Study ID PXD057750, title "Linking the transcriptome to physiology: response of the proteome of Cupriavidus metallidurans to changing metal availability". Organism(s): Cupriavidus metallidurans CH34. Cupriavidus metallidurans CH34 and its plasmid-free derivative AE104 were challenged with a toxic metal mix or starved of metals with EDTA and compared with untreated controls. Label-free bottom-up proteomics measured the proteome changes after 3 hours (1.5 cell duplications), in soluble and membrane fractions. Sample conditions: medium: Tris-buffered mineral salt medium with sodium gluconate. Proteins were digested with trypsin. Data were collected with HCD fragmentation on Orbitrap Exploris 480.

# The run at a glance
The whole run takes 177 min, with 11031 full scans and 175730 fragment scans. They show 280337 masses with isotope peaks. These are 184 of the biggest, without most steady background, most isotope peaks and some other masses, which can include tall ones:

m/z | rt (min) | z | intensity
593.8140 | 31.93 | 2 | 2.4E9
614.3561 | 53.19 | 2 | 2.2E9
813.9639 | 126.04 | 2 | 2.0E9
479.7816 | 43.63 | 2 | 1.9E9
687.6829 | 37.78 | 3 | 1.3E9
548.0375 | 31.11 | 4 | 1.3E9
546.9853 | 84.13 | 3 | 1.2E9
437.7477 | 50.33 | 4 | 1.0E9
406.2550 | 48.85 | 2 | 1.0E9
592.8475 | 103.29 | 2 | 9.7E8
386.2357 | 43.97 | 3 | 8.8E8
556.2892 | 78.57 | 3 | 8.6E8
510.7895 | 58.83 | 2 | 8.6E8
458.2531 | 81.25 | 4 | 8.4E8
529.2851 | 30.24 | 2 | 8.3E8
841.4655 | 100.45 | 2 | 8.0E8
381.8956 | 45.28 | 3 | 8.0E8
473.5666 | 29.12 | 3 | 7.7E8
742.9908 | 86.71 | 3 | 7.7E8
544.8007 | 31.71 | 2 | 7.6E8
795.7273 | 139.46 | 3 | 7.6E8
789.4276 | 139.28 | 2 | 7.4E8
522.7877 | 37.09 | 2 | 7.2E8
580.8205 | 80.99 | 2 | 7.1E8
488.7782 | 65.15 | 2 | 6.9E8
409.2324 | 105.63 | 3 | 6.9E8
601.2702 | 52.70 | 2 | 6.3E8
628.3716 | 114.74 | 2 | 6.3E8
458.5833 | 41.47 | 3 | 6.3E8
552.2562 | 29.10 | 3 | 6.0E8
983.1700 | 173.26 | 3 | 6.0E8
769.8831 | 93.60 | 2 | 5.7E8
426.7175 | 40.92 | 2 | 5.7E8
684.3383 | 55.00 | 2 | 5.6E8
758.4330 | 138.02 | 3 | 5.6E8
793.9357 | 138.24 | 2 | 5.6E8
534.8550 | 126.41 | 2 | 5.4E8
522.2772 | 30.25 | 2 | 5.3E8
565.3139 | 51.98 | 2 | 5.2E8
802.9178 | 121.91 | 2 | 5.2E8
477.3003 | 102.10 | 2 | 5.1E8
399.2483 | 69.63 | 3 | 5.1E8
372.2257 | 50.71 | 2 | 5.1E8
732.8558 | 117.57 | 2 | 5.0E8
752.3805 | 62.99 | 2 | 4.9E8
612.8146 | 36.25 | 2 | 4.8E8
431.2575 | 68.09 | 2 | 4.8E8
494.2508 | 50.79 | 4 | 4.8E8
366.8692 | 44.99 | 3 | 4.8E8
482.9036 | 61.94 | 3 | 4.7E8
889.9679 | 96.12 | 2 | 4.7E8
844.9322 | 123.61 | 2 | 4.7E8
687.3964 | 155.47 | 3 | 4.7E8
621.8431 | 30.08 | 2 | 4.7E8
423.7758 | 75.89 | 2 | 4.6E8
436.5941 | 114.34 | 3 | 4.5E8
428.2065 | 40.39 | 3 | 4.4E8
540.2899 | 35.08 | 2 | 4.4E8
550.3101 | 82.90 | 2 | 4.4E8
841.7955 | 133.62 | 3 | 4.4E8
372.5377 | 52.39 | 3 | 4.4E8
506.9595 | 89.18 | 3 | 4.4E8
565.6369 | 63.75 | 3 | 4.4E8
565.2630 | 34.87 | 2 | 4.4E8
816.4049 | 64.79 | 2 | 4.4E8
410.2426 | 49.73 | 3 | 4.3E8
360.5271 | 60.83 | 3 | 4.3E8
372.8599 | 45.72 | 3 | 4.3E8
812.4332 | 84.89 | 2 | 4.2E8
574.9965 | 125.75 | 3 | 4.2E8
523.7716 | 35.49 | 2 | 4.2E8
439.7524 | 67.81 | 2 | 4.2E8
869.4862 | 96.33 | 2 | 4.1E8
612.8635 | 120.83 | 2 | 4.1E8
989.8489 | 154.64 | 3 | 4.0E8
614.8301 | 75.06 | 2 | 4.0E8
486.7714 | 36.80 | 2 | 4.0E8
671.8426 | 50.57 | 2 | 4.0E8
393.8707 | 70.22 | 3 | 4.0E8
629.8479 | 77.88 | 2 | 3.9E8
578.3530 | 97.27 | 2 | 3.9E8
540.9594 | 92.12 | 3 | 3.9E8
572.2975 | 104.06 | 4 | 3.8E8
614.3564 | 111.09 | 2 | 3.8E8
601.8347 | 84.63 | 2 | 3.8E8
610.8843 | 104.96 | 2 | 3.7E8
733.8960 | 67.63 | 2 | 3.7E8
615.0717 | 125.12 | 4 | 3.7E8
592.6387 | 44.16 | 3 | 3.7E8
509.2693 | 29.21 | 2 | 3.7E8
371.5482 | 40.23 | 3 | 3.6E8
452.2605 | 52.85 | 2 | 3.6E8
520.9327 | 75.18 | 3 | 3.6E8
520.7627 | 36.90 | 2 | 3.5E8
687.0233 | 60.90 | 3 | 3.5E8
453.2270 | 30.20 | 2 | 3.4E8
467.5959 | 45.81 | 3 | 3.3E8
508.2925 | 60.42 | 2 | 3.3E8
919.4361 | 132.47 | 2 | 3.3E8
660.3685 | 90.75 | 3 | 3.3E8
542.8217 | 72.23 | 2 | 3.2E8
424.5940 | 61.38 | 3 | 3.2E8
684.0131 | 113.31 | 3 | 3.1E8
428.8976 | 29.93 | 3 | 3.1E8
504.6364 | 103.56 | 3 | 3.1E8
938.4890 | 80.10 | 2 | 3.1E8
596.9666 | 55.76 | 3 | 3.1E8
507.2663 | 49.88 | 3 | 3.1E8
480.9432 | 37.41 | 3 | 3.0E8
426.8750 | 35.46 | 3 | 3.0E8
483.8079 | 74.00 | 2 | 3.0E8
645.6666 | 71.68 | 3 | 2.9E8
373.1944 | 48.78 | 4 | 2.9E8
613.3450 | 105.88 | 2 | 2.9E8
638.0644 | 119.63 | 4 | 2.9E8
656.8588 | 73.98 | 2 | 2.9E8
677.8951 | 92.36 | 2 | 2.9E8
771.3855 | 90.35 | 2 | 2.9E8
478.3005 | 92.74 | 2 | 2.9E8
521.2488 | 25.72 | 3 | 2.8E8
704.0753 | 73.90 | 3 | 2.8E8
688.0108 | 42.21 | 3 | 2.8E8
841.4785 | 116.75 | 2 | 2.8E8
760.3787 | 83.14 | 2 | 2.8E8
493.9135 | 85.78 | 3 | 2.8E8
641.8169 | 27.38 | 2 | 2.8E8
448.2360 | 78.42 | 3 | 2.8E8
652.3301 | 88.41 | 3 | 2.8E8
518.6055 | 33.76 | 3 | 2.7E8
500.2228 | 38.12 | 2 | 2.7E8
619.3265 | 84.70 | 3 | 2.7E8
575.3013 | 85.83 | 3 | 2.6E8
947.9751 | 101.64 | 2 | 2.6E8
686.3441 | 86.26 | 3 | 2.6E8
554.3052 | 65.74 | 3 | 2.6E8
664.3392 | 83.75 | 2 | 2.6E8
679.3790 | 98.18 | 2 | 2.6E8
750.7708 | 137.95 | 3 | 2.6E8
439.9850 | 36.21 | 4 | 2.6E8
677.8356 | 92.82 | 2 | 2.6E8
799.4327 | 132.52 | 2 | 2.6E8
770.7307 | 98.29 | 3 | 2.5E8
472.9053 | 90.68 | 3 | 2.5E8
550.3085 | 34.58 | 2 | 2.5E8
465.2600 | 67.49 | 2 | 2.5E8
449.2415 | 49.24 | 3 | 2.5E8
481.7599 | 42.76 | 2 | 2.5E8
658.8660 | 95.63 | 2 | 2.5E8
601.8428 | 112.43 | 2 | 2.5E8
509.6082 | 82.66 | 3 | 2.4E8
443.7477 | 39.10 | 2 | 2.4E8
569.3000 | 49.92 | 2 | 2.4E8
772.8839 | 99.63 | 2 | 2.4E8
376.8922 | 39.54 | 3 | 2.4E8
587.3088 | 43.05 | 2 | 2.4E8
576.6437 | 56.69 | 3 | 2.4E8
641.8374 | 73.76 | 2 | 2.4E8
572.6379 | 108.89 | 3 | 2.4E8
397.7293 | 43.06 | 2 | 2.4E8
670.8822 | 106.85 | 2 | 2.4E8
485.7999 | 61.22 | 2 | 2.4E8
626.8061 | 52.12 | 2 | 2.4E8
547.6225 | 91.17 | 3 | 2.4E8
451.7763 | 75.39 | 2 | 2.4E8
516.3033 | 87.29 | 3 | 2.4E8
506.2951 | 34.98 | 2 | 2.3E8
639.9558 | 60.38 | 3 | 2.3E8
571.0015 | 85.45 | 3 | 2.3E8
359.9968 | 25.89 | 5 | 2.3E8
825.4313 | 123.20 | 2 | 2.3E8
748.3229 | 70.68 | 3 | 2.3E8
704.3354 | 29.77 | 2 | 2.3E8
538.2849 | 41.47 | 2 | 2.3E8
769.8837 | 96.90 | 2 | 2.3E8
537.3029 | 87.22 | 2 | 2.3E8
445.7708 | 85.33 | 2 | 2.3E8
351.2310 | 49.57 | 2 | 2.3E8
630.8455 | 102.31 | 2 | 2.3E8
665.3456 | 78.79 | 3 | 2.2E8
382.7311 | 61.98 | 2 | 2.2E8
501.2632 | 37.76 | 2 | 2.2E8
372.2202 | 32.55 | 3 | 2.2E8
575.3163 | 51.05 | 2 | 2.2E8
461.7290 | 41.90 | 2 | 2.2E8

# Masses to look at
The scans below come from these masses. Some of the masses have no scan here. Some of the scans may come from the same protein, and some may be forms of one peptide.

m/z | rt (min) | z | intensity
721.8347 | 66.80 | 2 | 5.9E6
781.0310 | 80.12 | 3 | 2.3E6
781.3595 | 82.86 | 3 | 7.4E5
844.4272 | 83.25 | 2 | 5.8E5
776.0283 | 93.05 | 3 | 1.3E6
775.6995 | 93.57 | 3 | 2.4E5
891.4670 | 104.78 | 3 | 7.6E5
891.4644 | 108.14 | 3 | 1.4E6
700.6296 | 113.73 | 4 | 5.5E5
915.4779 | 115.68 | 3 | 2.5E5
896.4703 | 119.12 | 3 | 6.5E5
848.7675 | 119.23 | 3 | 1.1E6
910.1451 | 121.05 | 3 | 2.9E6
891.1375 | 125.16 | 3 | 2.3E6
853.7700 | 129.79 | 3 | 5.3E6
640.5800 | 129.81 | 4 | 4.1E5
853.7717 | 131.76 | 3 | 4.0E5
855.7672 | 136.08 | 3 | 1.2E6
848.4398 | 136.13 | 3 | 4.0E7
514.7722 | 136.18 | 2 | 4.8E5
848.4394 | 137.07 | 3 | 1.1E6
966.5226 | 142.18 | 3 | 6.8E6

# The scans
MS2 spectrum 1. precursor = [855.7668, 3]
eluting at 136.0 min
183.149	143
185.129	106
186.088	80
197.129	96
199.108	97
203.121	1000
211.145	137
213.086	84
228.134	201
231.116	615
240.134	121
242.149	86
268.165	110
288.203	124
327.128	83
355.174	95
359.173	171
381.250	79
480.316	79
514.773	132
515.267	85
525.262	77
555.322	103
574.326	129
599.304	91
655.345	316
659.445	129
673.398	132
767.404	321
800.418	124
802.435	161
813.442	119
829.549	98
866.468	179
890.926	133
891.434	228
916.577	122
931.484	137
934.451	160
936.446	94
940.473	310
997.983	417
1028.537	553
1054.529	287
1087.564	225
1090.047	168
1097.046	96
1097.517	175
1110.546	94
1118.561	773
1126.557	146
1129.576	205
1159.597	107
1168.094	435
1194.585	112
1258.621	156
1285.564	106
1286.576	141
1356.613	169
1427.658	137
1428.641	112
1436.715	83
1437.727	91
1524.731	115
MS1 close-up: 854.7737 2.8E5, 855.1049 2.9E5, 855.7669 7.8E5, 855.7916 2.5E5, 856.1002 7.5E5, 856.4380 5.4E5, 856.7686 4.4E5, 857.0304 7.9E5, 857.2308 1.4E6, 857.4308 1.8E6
Putative peptide: not identified

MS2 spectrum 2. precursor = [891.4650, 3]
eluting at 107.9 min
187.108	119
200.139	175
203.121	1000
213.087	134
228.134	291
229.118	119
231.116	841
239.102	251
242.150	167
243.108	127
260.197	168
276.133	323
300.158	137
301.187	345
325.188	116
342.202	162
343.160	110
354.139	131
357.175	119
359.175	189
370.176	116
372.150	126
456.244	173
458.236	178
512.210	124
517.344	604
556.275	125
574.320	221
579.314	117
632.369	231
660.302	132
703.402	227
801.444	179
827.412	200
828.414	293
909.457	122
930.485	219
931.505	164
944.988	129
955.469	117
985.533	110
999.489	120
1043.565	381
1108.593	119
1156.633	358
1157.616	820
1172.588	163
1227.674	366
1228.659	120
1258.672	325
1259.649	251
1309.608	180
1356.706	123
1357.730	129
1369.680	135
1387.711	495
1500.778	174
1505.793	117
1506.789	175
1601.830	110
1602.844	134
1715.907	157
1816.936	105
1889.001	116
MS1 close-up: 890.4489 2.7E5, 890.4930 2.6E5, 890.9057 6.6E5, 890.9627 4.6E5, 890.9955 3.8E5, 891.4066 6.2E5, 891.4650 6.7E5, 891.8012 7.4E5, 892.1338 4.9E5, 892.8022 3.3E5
Putative peptide: VMVGAIDVATNTIETPEEVAN(deam)TLRK (confidence 98%)
Marked peaks: 200.14 = y_3-NH3 2+, 203.12 = a_2, 228.13 = int VGA, 229.12 = int ID, 231.12 = b_2, 242.15 = int GAI, 357.18 = int GAID, 359.18 = int MVGA, 458.24 = b_5, 517.34 = y_4, 579.31 = y_10 2+, 632.37 = y_5, 703.40 = y_6, 931.51 = y_8, 1157.62 = y_10, 1172.59 = b_12, 1258.67 = y_11, 1369.68 = y_12-H2O, 1387.71 = y_12, 1500.78 = y_13, 1601.83 = y_14, 1602.84 = y_14 isotope, 1715.91 = y_15, 1816.94 = y_16

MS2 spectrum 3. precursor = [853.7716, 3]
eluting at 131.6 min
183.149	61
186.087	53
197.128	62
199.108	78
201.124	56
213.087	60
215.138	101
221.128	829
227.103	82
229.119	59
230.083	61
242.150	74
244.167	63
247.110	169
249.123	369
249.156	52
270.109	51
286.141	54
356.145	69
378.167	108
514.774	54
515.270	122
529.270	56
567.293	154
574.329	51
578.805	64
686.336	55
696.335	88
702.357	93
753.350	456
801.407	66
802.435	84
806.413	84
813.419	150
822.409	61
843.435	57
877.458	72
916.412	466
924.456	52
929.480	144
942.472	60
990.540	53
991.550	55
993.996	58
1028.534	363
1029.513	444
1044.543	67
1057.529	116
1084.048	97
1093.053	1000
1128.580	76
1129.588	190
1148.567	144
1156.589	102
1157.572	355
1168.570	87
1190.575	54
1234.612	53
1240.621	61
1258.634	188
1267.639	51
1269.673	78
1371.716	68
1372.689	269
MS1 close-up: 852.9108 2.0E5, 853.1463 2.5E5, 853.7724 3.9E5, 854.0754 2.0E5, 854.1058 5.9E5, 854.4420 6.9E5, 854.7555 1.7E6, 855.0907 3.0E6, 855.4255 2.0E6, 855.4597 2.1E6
Putative peptide: VM(ox)VGAIDVATNTIETPEEVANTLR (confidence 90%)
Marked peaks: 247.11 = b_2, 514.77 = y_9 2+, 574.33 = y_5, 702.36 = b_7, 801.41 = b_8, 802.44 = y_7, 929.48 = y_17 2+, 1028.53 = y_9, 1129.59 = y_10, 1148.57 = y_22-NH3 2+, 1240.62 = y_11-H2O, 1258.63 = y_11, 1371.72 = y_12

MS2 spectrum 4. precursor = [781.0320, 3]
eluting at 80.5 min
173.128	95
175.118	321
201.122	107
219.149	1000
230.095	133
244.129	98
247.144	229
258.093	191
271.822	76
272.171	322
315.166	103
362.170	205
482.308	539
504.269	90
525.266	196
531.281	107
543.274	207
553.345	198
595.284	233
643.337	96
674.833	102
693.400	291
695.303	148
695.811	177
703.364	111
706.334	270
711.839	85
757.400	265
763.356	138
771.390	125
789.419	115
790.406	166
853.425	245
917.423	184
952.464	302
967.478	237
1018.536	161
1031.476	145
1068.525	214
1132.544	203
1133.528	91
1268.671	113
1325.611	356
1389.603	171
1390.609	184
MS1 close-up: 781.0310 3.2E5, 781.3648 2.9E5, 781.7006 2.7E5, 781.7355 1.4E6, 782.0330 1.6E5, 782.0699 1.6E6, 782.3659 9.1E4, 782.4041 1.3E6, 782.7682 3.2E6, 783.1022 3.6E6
Putative peptide: FVDADKLYPC(cam)TNC(cam)GM(ox)APLPR (confidence 99%)
Marked peaks: 175.12 = y_1, 219.15 = a_2, 244.13 = int DK, 247.14 = b_2, 272.17 = y_2, 315.17 = int ADK, 362.17 = b_3, 482.31 = y_4, 525.27 = b_9 2+, 553.35 = y_5, 693.40 = y_7-CH4SO, 695.30 = y_12 2+, 695.81 = y_12 2+ isotope, 757.40 = y_7, 771.39 = b_7-H2O, 789.42 = b_7, 917.42 = y_8, 952.46 = b_8, 967.48 = y_9-CH4SO, 1031.48 = y_9, 1068.53 = y_10-CH4SO, 1325.61 = y_12-CH4SO, 1389.60 = y_12, 1390.61 = y_12 isotope

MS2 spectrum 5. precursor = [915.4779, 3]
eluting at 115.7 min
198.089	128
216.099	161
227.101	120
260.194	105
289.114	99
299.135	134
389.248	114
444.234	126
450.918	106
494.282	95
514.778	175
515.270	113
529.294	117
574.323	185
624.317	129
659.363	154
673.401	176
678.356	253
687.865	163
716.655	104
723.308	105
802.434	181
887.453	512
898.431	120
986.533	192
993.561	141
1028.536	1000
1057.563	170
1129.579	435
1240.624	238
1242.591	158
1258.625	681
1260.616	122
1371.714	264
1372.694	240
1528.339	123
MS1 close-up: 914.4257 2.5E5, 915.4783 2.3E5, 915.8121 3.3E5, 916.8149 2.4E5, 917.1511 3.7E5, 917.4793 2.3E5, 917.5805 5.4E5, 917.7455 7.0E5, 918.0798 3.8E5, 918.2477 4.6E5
Putative peptide: K(cam)VM(ox)VGAIDVATNTIETPEEVANTLR (confidence 45%) or (cam)-KVM(ox)VGAIDVATNTIETPEEVANTLR (confidence 30%)
Marked peaks under the best match: 198.09 = int TN-H2O, 216.10 = int TN, 227.10 = int PE, 389.25 = y_3, 444.23 = b_8 2+, 514.78 = y_9 2+, 529.29 = b_10 2+, 574.32 = y_5, 659.36 = b_6, 673.40 = y_6, 678.36 = b_13-H2O 2+, 802.43 = y_7, 887.45 = b_8, 986.53 = b_9, 1028.54 = y_9, 1057.56 = b_10, 1129.58 = y_10, 1240.62 = y_11-H2O, 1258.63 = y_11, 1371.71 = y_12

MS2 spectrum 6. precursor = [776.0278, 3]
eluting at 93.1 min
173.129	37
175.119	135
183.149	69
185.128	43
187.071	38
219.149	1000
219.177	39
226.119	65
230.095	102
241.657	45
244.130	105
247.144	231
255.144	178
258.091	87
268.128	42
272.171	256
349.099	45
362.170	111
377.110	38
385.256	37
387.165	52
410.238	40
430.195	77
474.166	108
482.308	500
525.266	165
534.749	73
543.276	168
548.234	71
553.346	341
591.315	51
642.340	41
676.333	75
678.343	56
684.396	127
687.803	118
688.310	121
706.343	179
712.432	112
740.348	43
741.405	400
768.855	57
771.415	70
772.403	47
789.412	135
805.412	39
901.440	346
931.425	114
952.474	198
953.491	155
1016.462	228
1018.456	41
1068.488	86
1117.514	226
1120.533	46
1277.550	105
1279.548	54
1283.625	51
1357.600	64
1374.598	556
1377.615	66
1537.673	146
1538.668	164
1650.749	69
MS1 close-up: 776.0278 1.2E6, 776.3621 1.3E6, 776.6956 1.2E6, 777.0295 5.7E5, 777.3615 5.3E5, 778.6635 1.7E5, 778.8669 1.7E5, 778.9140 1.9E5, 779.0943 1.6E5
Relative to scan 4, this peptide measures about 15.01 Da lighter. Shared peaks include that scan's b_3, b_7, b_8, b_9 2+, y_1, y_2, y_4 and y_5. Moved by the same mass, divided by the ion's charge: scan 4's y_9 to 1016.46, y_12 to 1374.60, y_12 2+ to 687.80.
Putative peptide: FVDADKLYPC(cam)TN(deam)C(cam)GMAPLPR (confidence 99%)
Marked peaks: 175.12 = y_1, 187.07 = int DA, 219.15 = a_2, 230.10 = int PC(cam)-CO, 241.66 = y_4 2+, 244.13 = int DK, 247.14 = b_2, 255.14 = y_2-NH3, 258.09 = int PC(cam), 272.17 = y_2, 349.10 = int C(cam)GM, 362.17 = b_3, 377.11 = int C(cam)TN(deam), 385.26 = y_3, 430.20 = int DADK, 474.17 = int PC(cam)TN(deam), 482.31 = y_4, 525.27 = b_9 2+, 548.23 = b_5, 553.35 = y_5, 676.33 = b_6, 684.40 = y_6, 687.80 = y_12 2+, 688.31 = y_12 2+ isotope, 741.41 = y_7, 771.42 = b_7-H2O, 789.41 = b_7, 901.44 = y_8, 952.47 = b_8, 1016.46 = y_9, 1117.51 = y_10, 1277.55 = y_11, 1374.60 = y_12, 1537.67 = y_13, 1538.67 = y_13 isotope, 1650.75 = y_14

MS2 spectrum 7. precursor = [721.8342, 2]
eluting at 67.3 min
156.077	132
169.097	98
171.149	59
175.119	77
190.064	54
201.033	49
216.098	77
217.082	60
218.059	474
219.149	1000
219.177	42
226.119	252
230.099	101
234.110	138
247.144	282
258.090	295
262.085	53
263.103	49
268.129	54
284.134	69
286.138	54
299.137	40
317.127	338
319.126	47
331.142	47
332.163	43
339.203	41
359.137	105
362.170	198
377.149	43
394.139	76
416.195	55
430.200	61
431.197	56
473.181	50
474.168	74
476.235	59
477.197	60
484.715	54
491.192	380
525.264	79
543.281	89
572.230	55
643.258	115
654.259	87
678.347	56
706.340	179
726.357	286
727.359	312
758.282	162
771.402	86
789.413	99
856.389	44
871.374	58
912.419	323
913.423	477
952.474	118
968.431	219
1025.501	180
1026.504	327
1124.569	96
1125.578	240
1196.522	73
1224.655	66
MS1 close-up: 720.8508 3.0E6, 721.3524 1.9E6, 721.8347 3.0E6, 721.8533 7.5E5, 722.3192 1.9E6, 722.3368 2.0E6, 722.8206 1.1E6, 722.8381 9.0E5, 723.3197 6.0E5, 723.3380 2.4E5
Relative to scan 6, this peptide measures about 883.41 Da lighter. Shared peaks include scan 6's b_2, b_3, b_7, b_8 and b_9 2+. Shifted by that mass: scan 6's y_10 to 234.11 (y_2 here), y_11 to 394.14 (y_3 here), y_12 to 491.19 (y_4 here), y_13 to 654.26 (y_5 here).
Putative peptide: FVDADKLYPC(cam)TN (confidence 99%)
Marked peaks: 216.10 = y_2-H2O, 217.08 = y_2-NH3, 219.15 = a_2, 234.11 = y_2, 247.14 = b_2, 286.14 = int VDA, 359.14 = int PC(cam)T, 362.17 = b_3, 394.14 = y_3, 473.18 = y_4-H2O, 474.17 = y_4-NH3, 491.19 = y_4, 525.26 = b_9 2+, 654.26 = y_5, 771.40 = b_7-H2O, 789.41 = b_7, 952.47 = b_8, 1196.52 = y_10

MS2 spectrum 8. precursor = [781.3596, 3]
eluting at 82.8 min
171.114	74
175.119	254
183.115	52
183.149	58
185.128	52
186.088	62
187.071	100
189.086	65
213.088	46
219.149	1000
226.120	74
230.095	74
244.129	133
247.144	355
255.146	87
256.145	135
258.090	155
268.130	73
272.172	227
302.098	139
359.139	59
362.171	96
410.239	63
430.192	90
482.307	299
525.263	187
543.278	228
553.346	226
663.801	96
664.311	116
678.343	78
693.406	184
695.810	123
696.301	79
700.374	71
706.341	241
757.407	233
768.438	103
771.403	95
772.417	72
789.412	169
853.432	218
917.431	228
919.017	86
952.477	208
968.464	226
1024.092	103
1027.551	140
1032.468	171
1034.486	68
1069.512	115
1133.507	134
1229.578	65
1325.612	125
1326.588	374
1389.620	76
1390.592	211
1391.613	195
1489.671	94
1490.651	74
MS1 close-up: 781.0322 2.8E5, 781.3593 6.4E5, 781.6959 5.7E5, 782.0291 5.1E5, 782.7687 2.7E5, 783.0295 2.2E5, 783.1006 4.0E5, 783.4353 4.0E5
Compared with scan 4, the neutral mass is about 0.98 Da heavier. Shared peaks include that scan's b_8, b_9 2+, y_1, y_2, y_4, y_5, y_7 and y_8. Shifted by that mass: that scan's y_9 to 1032.47, y_12 to 1390.59.
Putative peptide: FVDADKLYPC(cam)TN(deam)C(cam)GM(ox)APLPR (confidence 99%)
Marked peaks: 175.12 = y_1, 187.07 = int DA, 219.15 = a_2, 230.10 = int PC(cam)-CO, 244.13 = int DK, 247.14 = b_2, 255.15 = y_2-NH3, 258.09 = int PC(cam), 272.17 = y_2, 302.10 = int DAD, 359.14 = int PC(cam)T, 362.17 = b_3, 430.19 = int DADK, 482.31 = y_4, 525.26 = b_9 2+, 553.35 = y_5, 693.41 = y_7-CH4SO, 700.37 = y_6, 757.41 = y_7, 771.40 = b_7-H2O, 789.41 = b_7, 853.43 = y_8-CH4SO, 917.43 = y_8, 952.48 = b_8, 968.46 = y_9-CH4SO, 1032.47 = y_9, 1069.51 = y_10-CH4SO, 1133.51 = y_10, 1326.59 = y_12-CH4SO, 1390.59 = y_12

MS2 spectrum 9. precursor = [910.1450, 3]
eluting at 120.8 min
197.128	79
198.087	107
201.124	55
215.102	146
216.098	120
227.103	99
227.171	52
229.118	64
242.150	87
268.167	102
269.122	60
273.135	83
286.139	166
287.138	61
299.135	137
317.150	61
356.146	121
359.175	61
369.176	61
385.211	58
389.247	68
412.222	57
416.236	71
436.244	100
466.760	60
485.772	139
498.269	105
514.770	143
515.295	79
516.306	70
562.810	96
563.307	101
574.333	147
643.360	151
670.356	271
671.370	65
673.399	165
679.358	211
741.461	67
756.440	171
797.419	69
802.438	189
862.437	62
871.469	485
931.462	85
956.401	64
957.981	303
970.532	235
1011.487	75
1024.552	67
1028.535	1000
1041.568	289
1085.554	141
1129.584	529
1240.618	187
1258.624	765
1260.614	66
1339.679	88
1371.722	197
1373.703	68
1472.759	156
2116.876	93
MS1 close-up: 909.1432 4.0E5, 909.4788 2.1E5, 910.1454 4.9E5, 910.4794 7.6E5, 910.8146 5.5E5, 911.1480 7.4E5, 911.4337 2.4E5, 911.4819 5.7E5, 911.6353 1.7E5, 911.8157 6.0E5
Putative peptide: (cam)-KVMVGAIDVATNTIETPEEVANTLR (confidence 50%) or K(cam)VMVGAIDVATNTIETPEEVANTLR (confidence 25%)
Marked peaks under the best match: 198.09 = int TN-H2O, 201.12 = int ID-CO, 215.10 = int DV, 216.10 = int TN, 227.10 = int PE, 229.12 = int ID, 242.15 = int GAI, 268.17 = b_2-NH3, 286.14 = int DVA, 356.15 = int PEE, 359.18 = int MVGA, 389.25 = y_3, 416.24 = b_3, 436.24 = b_8 2+, 485.77 = b_9 2+, 498.27 = b_4-NH3, 514.77 = y_9 2+, 515.30 = b_4, 562.81 = b_11-H2O 2+, 563.31 = b_11-NH3 2+, 574.33 = y_5, 643.36 = b_6, 670.36 = b_13-H2O 2+, 673.40 = y_6, 679.36 = b_13 2+, 756.44 = b_7, 802.44 = y_7, 871.47 = b_8, 970.53 = b_9, 1024.55 = b_10-NH3, 1028.54 = y_9, 1041.57 = b_10, 1129.58 = y_10, 1240.62 = y_11-H2O, 1258.62 = y_11, 1339.68 = b_13-H2O, 1371.72 = y_12, 1472.76 = y_13

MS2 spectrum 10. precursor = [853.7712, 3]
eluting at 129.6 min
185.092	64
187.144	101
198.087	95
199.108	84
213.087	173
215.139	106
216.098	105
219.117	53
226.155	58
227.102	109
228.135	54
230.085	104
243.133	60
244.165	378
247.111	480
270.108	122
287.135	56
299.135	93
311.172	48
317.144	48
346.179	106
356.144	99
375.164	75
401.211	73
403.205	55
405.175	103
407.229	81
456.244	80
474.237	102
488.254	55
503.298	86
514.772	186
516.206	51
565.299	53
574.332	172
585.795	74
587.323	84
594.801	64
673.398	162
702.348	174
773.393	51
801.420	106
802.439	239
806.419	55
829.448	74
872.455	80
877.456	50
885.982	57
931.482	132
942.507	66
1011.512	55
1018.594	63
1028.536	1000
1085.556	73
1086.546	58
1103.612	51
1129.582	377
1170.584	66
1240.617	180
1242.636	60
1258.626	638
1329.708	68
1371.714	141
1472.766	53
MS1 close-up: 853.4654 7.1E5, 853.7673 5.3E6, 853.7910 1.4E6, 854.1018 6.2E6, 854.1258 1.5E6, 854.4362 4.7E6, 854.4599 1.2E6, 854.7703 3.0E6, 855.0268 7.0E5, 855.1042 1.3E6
Same precursor as scan 3, but 2 min earlier. Shared peaks include that scan's b_8, y_5, y_7, y_9, y_9 2+, y_10, y_11 and y_12.
Putative peptide: VM(ox)VGAIDVATNTIETPEEVANTLR (confidence 99%)
Marked peaks: 187.14 = int TI-CO, 198.09 = int TN-H2O, 199.11 = int TP, 215.14 = int TI, 216.10 = int TN, 219.12 = a_2, 227.10 = int PE, 228.14 = int VGA, 243.13 = int IE, 247.11 = b_2, 287.14 = int ATN, 299.14 = int TNT-H2O, 317.14 = int TNT, 346.18 = b_3, 356.14 = int PEE, 403.21 = b_4, 474.24 = b_5, 503.30 = y_4, 514.77 = y_9 2+, 565.30 = y_10 2+, 574.33 = y_5, 587.32 = b_6, 673.40 = y_6, 702.35 = b_7, 801.42 = b_8, 802.44 = y_7, 872.46 = b_9, 931.48 = y_8, 1011.51 = y_9-NH3, 1028.54 = y_9, 1129.58 = y_10, 1170.58 = b_12-H2O, 1240.62 = y_11-H2O, 1258.63 = y_11, 1371.71 = y_12, 1472.77 = y_13

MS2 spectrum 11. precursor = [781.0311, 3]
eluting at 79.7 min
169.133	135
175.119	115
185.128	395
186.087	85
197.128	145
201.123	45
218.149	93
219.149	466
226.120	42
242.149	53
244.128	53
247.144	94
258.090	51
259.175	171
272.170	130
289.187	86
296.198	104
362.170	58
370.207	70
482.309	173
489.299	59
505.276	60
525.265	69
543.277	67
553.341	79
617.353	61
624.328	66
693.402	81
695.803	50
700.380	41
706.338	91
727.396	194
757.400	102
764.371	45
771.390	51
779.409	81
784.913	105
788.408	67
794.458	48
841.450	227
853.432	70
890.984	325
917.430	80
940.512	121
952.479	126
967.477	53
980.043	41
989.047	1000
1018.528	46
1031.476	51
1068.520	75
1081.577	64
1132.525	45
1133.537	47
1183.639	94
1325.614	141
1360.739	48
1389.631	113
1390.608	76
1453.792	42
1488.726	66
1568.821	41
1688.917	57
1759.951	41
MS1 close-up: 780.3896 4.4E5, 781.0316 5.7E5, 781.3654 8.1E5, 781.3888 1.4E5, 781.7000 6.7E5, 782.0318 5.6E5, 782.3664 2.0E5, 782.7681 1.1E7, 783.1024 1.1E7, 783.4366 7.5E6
The same precursor as scan 4. Recurring here: that scan's b_9 2+, y_1, y_2, y_4, y_5, y_7, y_8 and y_9.
Putative peptide: FVDADKLYPC(cam)TNC(cam)GM(ox)APLPR (confidence 99%)
Marked peaks: 175.12 = y_1, 219.15 = a_2, 247.14 = b_2, 272.17 = y_2, 362.17 = b_3, 482.31 = y_4, 525.27 = b_9 2+, 553.34 = y_5, 693.40 = y_7-CH4SO, 700.38 = y_6, 757.40 = y_7, 771.39 = b_7-H2O, 853.43 = y_8-CH4SO, 917.43 = y_8, 952.48 = b_8, 967.48 = y_9-CH4SO, 1031.48 = y_9, 1068.52 = y_10-CH4SO, 1132.53 = y_10, 1133.54 = y_10 isotope, 1325.61 = y_12-CH4SO

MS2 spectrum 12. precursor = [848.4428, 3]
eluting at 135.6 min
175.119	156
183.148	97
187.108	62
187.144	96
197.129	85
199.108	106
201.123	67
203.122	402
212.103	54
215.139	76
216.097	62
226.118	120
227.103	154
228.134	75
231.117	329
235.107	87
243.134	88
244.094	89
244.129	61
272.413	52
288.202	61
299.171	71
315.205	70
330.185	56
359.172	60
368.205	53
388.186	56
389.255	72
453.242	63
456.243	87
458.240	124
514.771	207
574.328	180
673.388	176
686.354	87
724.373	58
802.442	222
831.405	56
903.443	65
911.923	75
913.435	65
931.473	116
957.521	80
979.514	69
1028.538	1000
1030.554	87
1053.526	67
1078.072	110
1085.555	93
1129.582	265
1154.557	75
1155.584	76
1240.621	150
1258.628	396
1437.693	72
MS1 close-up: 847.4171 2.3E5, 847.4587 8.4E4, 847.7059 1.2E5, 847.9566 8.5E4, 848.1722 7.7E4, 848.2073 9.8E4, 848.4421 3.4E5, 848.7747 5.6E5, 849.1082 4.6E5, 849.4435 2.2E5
Against scan 10, this peptide measures about 15.99 Da lighter. Shared peaks include scan 10's y_5, y_7, y_8, y_9, y_9 2+, y_10 and y_11. Shifted by that mass: scan 10's b_3 to 330.19, b_5 to 458.24, b_7 to 686.35.
Putative peptide: VMVGAIDVATNTIETPEEVANTLR (confidence 99%)
Marked peaks: 175.12 = y_1, 187.14 = int TI-CO, 197.13 = int TI-H2O, 199.11 = int TP, 203.12 = a_2, 215.14 = int TI, 216.10 = int TN, 227.10 = int PE, 228.13 = int VGA, 231.12 = b_2, 243.13 = int IE, 288.20 = y_2, 330.19 = b_3, 359.17 = int MVGA, 389.26 = y_3, 458.24 = b_5, 514.77 = y_9 2+, 574.33 = y_5, 686.35 = b_7, 802.44 = y_7, 931.47 = y_8, 957.52 = b_10, 1028.54 = y_9, 1053.53 = b_11-H2O, 1129.58 = y_10, 1155.58 = b_12-NH3, 1240.62 = y_11-H2O, 1258.63 = y_11

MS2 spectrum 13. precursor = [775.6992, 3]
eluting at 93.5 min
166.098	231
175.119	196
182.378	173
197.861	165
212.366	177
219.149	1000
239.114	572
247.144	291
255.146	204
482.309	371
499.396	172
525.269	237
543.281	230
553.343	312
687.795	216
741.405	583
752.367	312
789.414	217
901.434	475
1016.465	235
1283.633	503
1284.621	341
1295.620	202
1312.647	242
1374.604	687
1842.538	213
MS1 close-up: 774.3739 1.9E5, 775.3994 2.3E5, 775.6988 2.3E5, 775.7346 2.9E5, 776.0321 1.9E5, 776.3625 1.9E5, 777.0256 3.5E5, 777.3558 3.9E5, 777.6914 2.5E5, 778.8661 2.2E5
Relative to scan 6, this peptide measures about 0.99 Da lighter. Shared peaks include that scan's b_2, b_7, b_9 2+, y_1, y_4, y_5, y_7 and y_8.
Putative peptide: FVDADKLYPC(cam)TNC(cam)GMAPLPR (confidence 90%)
Marked peaks: 175.12 = y_1, 219.15 = a_2, 247.14 = b_2, 255.15 = y_2-NH3, 482.31 = y_4, 525.27 = b_9 2+, 553.34 = y_5, 741.41 = y_7, 789.41 = b_7, 901.43 = y_8

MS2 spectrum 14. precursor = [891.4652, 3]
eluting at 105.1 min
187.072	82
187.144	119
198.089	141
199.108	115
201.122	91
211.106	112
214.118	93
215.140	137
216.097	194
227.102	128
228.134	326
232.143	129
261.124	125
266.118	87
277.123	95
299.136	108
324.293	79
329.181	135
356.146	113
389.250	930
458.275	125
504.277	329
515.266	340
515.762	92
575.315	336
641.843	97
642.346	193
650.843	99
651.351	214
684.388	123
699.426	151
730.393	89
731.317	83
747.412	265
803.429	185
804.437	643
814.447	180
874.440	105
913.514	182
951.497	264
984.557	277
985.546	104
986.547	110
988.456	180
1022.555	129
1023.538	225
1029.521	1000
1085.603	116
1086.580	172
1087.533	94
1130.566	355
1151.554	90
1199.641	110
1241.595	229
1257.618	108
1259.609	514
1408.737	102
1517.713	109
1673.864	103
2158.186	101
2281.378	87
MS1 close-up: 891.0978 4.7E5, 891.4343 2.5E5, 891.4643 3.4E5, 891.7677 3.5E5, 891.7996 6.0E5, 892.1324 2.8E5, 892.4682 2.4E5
Putative peptide: KVMVGAIDVATNTIETPEEVAN(deam)TLR (confidence 99%)
Marked peaks: 187.07 = int AN(deam), 187.14 = int TI-CO, 198.09 = int TN-H2O, 199.11 = int TP, 215.14 = int TI, 216.10 = int TN, 227.10 = int PE, 228.13 = int VGA, 329.18 = y_6-NH3 2+, 356.15 = int PEE, 389.25 = y_3, 458.28 = b_4, 504.28 = y_4, 515.27 = y_9 2+, 575.32 = y_5, 641.84 = b_13-H2O 2+, 650.84 = b_13 2+, 699.43 = b_7, 803.43 = y_7, 814.45 = b_8, 913.51 = b_9, 984.56 = b_10, 1029.52 = y_9, 1085.60 = b_11, 1130.57 = y_10, 1199.64 = b_12, 1241.60 = y_11-H2O, 1259.61 = y_11

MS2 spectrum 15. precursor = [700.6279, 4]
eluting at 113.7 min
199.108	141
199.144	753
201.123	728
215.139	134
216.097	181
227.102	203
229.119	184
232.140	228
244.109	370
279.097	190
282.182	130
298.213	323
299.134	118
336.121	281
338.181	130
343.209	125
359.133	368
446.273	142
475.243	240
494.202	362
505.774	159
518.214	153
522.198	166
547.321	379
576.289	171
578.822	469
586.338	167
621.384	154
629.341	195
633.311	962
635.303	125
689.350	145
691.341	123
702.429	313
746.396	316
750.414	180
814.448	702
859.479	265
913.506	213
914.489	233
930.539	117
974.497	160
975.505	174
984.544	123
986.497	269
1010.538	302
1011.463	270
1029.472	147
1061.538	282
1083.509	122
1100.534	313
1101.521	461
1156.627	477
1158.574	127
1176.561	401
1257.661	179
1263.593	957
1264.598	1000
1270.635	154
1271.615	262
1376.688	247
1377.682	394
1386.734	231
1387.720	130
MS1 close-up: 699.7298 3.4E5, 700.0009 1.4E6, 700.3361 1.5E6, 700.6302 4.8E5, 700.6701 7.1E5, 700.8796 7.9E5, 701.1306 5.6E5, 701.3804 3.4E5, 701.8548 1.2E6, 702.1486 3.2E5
Compared with scan 14, the neutral mass is about 127.11 Da heavier. Shared peaks include scan 14's b_8, b_9 and b_10. Shifted by that mass, divided by the ion's charge: scan 14's y_5 to 702.43 (y_6 here), y_7 to 930.54 (y_8 here), y_9 to 1156.63 (y_10 here), y_9 2+ to 578.82 (y_10 2+ here), y_10 to 1257.66 (y_11 here).
Putative peptide: KVMVGAIDVATNTIETPEEVANTLRK (confidence 90%)
Marked peaks: 343.21 = y_6-NH3 2+, 578.82 = y_10 2+, 586.34 = b_6, 629.34 = y_11 2+, 702.43 = y_6, 750.41 = y_13 2+, 814.45 = b_8, 913.51 = b_9, 930.54 = y_8, 984.54 = b_10, 1156.63 = y_10, 1257.66 = y_11, 1386.73 = y_12
Another precursor seems to contribute: SIYDGWISDSDLIGTHYR, 3+, precursor 700.00. Ions: 201.12 = b_2, 338.18 = y_2, 475.24 = y_3, 576.29 = y_4, 633.31 = y_5, 746.40 = y_6, 859.48 = y_7, 1061.54 = y_9, 1176.56 = y_10, 1263.59 = y_11, 1376.69 = y_12

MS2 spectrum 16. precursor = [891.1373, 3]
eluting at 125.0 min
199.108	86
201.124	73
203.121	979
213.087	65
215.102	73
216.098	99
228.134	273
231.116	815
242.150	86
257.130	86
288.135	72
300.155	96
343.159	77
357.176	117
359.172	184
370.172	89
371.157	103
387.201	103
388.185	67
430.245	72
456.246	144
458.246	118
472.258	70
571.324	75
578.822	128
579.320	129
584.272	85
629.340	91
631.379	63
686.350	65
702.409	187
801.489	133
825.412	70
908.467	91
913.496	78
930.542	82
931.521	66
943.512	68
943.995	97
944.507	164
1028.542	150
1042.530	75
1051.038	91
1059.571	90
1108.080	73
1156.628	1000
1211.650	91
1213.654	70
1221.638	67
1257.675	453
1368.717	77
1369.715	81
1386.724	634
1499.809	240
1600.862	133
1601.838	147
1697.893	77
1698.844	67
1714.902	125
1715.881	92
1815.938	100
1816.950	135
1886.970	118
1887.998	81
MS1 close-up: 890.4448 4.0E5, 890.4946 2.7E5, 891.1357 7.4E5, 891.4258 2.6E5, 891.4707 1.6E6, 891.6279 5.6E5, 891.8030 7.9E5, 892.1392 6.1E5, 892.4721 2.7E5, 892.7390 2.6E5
Relative to scan 2, this peptide measures about 0.98 Da lighter. Recurring here: that scan's b_2 and b_5. Moved by the same mass, divided by the ion's charge: scan 2's y_5 to 631.38, y_8 to 930.54, y_10 to 1156.63, y_10 2+ to 578.82, y_11 to 1257.68.
Putative peptide: VMVGAIDVATNTIETPEEVANTLRK (confidence 99%)
Marked peaks: 199.11 = int TP, 203.12 = a_2, 215.10 = int DV, 216.10 = int TN, 228.13 = int VGA, 231.12 = b_2, 242.15 = int GAI, 288.14 = int MVG, 300.16 = int AID, 357.18 = int GAID, 359.17 = int MVGA, 387.20 = b_4, 430.25 = a_5, 458.25 = b_5, 571.32 = b_6, 578.82 = y_10 2+, 579.32 = y_10 2+ isotope, 629.34 = y_11 2+, 631.38 = y_5, 686.35 = b_7, 801.49 = y_7, 908.47 = y_16 2+, 913.50 = y_8-NH3, 930.54 = y_8, 944.00 = y_17 2+, 1042.53 = y_19-NH3 2+, 1051.04 = y_19 2+, 1059.57 = y_9, 1156.63 = y_10, 1257.68 = y_11, 1368.72 = y_12-H2O, 1369.72 = y_12-NH3, 1386.72 = y_12, 1499.81 = y_13, 1600.86 = y_14, 1697.89 = y_15-NH3, 1714.90 = y_15, 1815.94 = y_16, 1816.95 = y_16 isotope, 1886.97 = y_17

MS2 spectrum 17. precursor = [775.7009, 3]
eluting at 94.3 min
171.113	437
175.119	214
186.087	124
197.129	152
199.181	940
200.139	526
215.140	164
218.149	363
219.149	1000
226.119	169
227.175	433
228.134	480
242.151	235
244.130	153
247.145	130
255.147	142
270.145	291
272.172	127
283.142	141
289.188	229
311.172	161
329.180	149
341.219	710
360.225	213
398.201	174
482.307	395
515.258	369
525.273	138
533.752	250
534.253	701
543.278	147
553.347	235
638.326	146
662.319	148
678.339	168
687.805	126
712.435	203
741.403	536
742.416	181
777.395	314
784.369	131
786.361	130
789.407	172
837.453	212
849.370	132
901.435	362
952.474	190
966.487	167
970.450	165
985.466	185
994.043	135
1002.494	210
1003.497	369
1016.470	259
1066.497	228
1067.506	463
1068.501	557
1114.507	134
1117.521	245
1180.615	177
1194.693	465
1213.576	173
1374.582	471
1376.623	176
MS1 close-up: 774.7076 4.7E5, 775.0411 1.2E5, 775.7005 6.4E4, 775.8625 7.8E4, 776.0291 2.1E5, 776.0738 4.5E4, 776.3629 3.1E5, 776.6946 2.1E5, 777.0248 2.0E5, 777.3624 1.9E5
The same precursor as scan 13. Shared peaks include scan 13's b_2, b_7, b_9 2+, y_1, y_4, y_5, y_7 and y_8.
Putative peptide: FVDADKLYPC(cam)TNC(cam)GMAPLPR (confidence 99%)
Marked peaks: 175.12 = y_1, 219.15 = a_2, 247.15 = b_2, 255.15 = y_2-NH3, 272.17 = y_2, 482.31 = y_4, 525.27 = b_9 2+, 553.35 = y_5, 741.40 = y_7, 789.41 = b_7, 901.44 = y_8, 952.47 = b_8
Another precursor seems to contribute: IINITSVVGSTGNPGQM(ox)NYAAAK, 3+, precursor 774.73. Ions: 218.15 = y_2, 227.18 = b_2, 289.19 = y_3, 341.22 = b_3, 360.23 = y_4, 784.37 = y_7, 1066.50 = y_10

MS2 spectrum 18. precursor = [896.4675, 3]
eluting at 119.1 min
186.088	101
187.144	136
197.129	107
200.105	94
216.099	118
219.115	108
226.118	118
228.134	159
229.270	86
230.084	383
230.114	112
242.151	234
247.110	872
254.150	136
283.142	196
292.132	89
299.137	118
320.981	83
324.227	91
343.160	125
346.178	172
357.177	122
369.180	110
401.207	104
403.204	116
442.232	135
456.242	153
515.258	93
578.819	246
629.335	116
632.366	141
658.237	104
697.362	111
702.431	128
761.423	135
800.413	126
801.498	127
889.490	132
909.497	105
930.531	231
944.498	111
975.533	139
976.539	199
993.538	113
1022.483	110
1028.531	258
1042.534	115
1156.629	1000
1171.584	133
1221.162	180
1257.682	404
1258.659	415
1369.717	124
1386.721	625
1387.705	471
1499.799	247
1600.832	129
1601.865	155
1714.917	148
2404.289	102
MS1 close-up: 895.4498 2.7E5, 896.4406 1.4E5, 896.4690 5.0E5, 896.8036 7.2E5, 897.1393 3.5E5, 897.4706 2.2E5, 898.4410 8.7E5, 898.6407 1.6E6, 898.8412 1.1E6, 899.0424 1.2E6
Against scan 16, this peptide measures about 15.99 Da heavier. Recurring here: scan 16's y_10, y_10 2+, y_11, y_11 2+, y_12, y_13, y_14 and y_15. Shifted by that mass: that scan's b_2 to 247.11.
Putative peptide: VM(ox)VGAIDVATNTIETPEEVANTLRK (confidence 99%)
Marked peaks: 186.09 = int AN, 216.10 = int TN, 219.12 = a_2, 228.13 = int VGA, 242.15 = int GAI, 247.11 = b_2, 346.18 = b_3, 357.18 = int GAID, 403.20 = b_4, 578.82 = y_10 2+, 629.34 = y_11 2+, 702.43 = y_6, 801.50 = y_7, 909.50 = b_10-CH4SO, 930.53 = y_8, 993.54 = y_18 2+, 1042.53 = y_9-NH3, 1156.63 = y_10, 1171.58 = b_12-NH3, 1221.16 = y_23 2+, 1257.68 = y_11, 1369.72 = y_12-NH3, 1386.72 = y_12, 1499.80 = y_13, 1600.83 = y_14, 1714.92 = y_15

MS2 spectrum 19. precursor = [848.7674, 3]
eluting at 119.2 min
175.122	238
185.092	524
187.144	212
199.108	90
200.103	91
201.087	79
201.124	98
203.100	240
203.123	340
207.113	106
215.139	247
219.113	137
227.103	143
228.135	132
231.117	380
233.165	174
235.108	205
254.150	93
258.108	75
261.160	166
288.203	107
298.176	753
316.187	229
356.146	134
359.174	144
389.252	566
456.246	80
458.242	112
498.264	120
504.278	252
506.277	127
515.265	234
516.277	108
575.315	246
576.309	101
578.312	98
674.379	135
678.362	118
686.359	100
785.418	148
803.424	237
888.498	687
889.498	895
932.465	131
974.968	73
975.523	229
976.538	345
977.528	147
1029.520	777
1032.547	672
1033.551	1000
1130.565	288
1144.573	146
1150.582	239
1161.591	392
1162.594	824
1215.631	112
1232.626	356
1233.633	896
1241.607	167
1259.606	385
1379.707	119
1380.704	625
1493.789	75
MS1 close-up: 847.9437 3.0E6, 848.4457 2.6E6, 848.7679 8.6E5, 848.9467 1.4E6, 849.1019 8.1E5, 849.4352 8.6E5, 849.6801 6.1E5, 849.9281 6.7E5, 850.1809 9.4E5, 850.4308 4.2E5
Relative to scan 12, this peptide measures about 0.97 Da heavier. The peaks in common include scan 12's b_2, b_5, b_7, y_1, y_2 and y_3. Shifted by that mass, divided by the ion's charge: that scan's y_5 to 575.32, y_7 to 803.42, y_8 to 932.47, y_9 to 1029.52, y_9 2+ to 515.27.
Putative peptide: VMVGAIDVATNTIETPEEVAN(deam)TLR (confidence 99%)
Marked peaks: 175.12 = y_1, 203.12 = a_2, 228.14 = int VGA, 231.12 = b_2, 288.20 = y_2, 356.15 = int PEE, 359.17 = int MVGA, 389.25 = y_3, 458.24 = b_5, 504.28 = y_4, 515.27 = y_9 2+, 575.32 = y_5, 674.38 = y_6, 686.36 = b_7, 785.42 = b_8, 803.42 = y_7, 932.47 = y_8, 1029.52 = y_9, 1130.57 = y_10, 1241.61 = y_11-H2O, 1259.61 = y_11

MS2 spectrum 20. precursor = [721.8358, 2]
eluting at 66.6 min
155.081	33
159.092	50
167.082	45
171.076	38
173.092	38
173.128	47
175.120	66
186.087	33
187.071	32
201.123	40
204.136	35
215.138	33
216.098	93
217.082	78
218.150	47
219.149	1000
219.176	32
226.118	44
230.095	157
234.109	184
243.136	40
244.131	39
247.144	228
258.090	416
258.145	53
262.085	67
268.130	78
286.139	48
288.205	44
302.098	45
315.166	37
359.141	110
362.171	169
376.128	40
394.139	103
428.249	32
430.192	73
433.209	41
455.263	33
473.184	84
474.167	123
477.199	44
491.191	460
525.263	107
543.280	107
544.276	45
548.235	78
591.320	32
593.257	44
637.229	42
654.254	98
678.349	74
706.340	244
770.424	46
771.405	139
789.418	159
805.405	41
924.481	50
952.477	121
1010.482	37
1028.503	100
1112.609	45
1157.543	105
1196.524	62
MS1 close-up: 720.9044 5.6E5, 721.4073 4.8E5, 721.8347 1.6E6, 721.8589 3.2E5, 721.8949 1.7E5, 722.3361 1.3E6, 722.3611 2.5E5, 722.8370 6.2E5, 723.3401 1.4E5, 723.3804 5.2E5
The same precursor as scan 7. Recurring here: scan 7's b_7, b_8, b_9 2+, y_2, y_3, y_4, y_5 and y_10.
Putative peptide: FVDADKLYPC(cam)TN (confidence 99%)
Marked peaks: 187.07 = int DA, 216.10 = y_2-H2O, 217.08 = y_2-NH3, 219.15 = a_2, 230.10 = int PC(cam)-CO, 234.11 = y_2, 244.13 = int DK, 247.14 = b_2, 258.09 = int PC(cam), 262.09 = int C(cam)T, 286.14 = int VDA, 302.10 = int DAD, 315.17 = int ADK, 359.14 = int PC(cam)T, 362.17 = b_3, 376.13 = y_3-H2O, 394.14 = y_3, 428.25 = int ADKL, 430.19 = int DADK, 433.21 = b_4, 473.18 = y_4-H2O, 474.17 = y_4-NH3, 491.19 = y_4, 525.26 = b_9 2+, 548.24 = b_5, 637.23 = y_5-NH3, 654.25 = y_5, 771.41 = b_7-H2O, 789.42 = b_7, 924.48 = a_8, 952.48 = b_8, 1196.52 = y_10

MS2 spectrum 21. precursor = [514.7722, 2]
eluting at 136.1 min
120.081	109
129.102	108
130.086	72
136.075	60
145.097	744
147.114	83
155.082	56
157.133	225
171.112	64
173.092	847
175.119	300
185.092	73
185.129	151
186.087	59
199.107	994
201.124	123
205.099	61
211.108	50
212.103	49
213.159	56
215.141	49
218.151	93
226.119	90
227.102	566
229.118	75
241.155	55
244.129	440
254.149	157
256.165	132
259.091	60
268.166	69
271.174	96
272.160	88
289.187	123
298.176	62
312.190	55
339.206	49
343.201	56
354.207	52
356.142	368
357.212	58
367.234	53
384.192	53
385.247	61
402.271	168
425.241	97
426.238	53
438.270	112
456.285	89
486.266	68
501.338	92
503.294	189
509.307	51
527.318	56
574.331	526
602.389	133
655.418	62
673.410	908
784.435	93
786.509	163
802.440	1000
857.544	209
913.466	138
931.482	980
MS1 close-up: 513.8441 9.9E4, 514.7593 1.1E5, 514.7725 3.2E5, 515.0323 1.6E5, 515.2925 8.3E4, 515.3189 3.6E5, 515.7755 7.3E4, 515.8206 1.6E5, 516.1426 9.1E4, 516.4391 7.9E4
Against scan 12, this peptide measures about 1514.78 Da lighter. The peaks in common include that scan's y_1, y_5, y_7 and y_8.
Putative peptide: PEEVANTLR (confidence 99%)
Marked peaks: 171.11 = int VA, 175.12 = y_1, 186.09 = int AN, 199.11 = a_2, 201.12 = int EV-CO, 211.11 = int EV-H2O, 215.14 = int TL, 227.10 = b_2, 229.12 = int EV, 259.09 = int EE, 271.17 = y_2-NH3, 356.14 = b_3, 486.27 = y_4-NH3, 503.29 = y_4, 574.33 = y_5, 784.44 = y_7-H2O, 802.44 = y_7, 913.47 = y_8-H2O, 931.48 = y_8

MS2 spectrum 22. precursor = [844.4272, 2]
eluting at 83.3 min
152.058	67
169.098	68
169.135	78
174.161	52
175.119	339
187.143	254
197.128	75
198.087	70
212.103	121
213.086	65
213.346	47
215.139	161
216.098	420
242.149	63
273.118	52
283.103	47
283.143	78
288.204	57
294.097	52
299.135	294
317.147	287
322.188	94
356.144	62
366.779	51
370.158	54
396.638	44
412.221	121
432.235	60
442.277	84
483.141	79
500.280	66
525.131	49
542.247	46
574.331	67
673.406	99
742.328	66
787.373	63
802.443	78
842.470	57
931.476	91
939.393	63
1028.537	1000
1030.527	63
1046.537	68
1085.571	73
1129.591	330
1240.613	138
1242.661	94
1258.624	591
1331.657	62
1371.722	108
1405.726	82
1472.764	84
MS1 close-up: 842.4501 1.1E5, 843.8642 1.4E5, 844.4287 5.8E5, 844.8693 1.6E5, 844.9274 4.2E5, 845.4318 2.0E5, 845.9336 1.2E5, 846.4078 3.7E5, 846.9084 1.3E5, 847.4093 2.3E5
Against scan 21, this peptide measures about 659.31 Da heavier. The peaks in common include that scan's y_1, y_5, y_7 and y_8.
Putative peptide: TNTIETPEEVANTLR (confidence 99%)
Marked peaks: 175.12 = y_1, 187.14 = int TI-CO, 197.13 = int TI-H2O, 198.09 = b_2-H2O, 215.14 = int TI, 216.10 = b_2, 288.20 = y_2, 299.14 = b_3-H2O, 317.15 = b_3, 356.14 = int PEE, 412.22 = b_4-H2O, 542.25 = b_5-NH3, 574.33 = y_5, 673.41 = y_6, 802.44 = y_7, 931.48 = y_8, 1028.54 = y_9, 1129.59 = y_10, 1240.61 = y_11-H2O, 1258.62 = y_11, 1371.72 = y_12, 1472.76 = y_13

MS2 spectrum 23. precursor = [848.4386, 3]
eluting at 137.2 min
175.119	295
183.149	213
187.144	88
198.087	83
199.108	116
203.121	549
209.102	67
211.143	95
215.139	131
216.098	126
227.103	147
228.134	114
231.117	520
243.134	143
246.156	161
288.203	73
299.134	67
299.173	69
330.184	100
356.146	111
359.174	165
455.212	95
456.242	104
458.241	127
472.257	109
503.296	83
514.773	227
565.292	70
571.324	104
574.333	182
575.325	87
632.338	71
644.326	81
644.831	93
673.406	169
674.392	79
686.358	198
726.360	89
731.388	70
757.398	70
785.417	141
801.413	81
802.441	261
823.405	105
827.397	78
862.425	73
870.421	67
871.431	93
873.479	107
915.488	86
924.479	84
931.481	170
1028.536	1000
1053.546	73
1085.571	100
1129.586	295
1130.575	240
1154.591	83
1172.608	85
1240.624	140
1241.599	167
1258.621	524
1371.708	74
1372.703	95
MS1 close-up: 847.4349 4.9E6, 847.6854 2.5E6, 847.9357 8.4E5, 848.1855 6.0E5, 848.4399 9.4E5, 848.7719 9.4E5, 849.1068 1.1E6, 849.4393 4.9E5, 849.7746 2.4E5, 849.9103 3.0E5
The same precursor as scan 12, but 2 min later. Recurring here: that scan's y_2, y_5, y_7, y_8, y_9, y_9 2+, y_10 and y_11.
Putative peptide: VMVGAIDVATNTIETPEEVANTLR (confidence 99%)
Marked peaks: 175.12 = y_1, 187.14 = int TI-CO, 198.09 = int TN-H2O, 199.11 = int TP, 203.12 = a_2, 215.14 = int TI, 216.10 = int TN, 227.10 = int PE, 228.13 = int VGA, 231.12 = b_2, 243.13 = int IE, 288.20 = y_2, 330.18 = b_3, 356.15 = int PEE, 359.17 = int MVGA, 455.21 = int PEEV, 458.24 = b_5, 503.30 = y_4, 514.77 = y_9 2+, 565.29 = y_10 2+, 571.32 = b_6, 574.33 = y_5, 673.41 = y_6, 686.36 = b_7, 785.42 = b_8, 802.44 = y_7, 871.43 = y_16-NH3 2+, 931.48 = y_8, 1028.54 = y_9, 1053.55 = b_11-H2O, 1129.59 = y_10, 1154.59 = b_12-H2O, 1172.61 = b_12, 1240.62 = y_11-H2O, 1241.60 = y_11-NH3, 1258.62 = y_11, 1371.71 = y_12, 1372.70 = y_12 isotope

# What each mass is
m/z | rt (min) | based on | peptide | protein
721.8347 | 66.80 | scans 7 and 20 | FVDADKLYPC(cam)TN | metE
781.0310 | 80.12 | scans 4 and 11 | FVDADKLYPC(cam)TNC(cam)GM(ox)APLPR | metE
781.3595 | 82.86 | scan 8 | FVDADKLYPC(cam)TN(deam)C(cam)GM(ox)APLPR | metE
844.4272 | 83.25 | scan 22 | TNTIETPEEVANTLR | metE
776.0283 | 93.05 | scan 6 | FVDADKLYPC(cam)TN(deam)C(cam)GMAPLPR | metE
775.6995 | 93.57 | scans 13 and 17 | FVDADKLYPC(cam)TNC(cam)GMAPLPR | metE
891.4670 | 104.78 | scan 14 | KVMVGAIDVATNTIETPEEVAN(deam)TLR | metE
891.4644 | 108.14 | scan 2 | VMVGAIDVATNTIETPEEVAN(deam)TLRK | metE
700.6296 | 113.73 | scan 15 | KVMVGAIDVATNTIETPEEVANTLRK | metE
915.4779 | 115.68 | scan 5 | K(cam)VM(ox)VGAIDVATNTIETPEEVANTLR (only a guess) | metE, if the peptide is right
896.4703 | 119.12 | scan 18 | VM(ox)VGAIDVATNTIETPEEVANTLRK | metE
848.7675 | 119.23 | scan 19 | VMVGAIDVATNTIETPEEVAN(deam)TLR | metE
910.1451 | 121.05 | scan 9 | (cam)-KVMVGAIDVATNTIETPEEVANTLR (only a guess) | metE, if the peptide is right
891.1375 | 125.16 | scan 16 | VMVGAIDVATNTIETPEEVANTLRK | metE
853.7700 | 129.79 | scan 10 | VM(ox)VGAIDVATNTIETPEEVANTLR | metE
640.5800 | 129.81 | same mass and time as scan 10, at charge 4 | VM(ox)VGAIDVATNTIETPEEVANTLR | metE
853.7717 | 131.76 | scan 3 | VM(ox)VGAIDVATNTIETPEEVANTLR | metE
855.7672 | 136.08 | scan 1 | unassigned | -
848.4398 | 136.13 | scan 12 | VMVGAIDVATNTIETPEEVANTLR | metE
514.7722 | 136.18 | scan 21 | PEEVANTLR | metE
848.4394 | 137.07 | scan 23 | VMVGAIDVATNTIETPEEVANTLR | metE
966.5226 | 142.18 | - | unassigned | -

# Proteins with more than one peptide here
- Scans 2, 3, 4, 6, 7, 8, 10, 11, 12, 13, 14, 15, 16, 17, 18, 19, 20, 21, 22 and 23: 8 peptides of 5-methyltetrahydropteroyltriglutamate-homocysteine methyltransferase (metE, Q1LD42). These scans cover residues 271-296 and 300-319 of its 342 residues. Scans 5 and 9 may belong here too.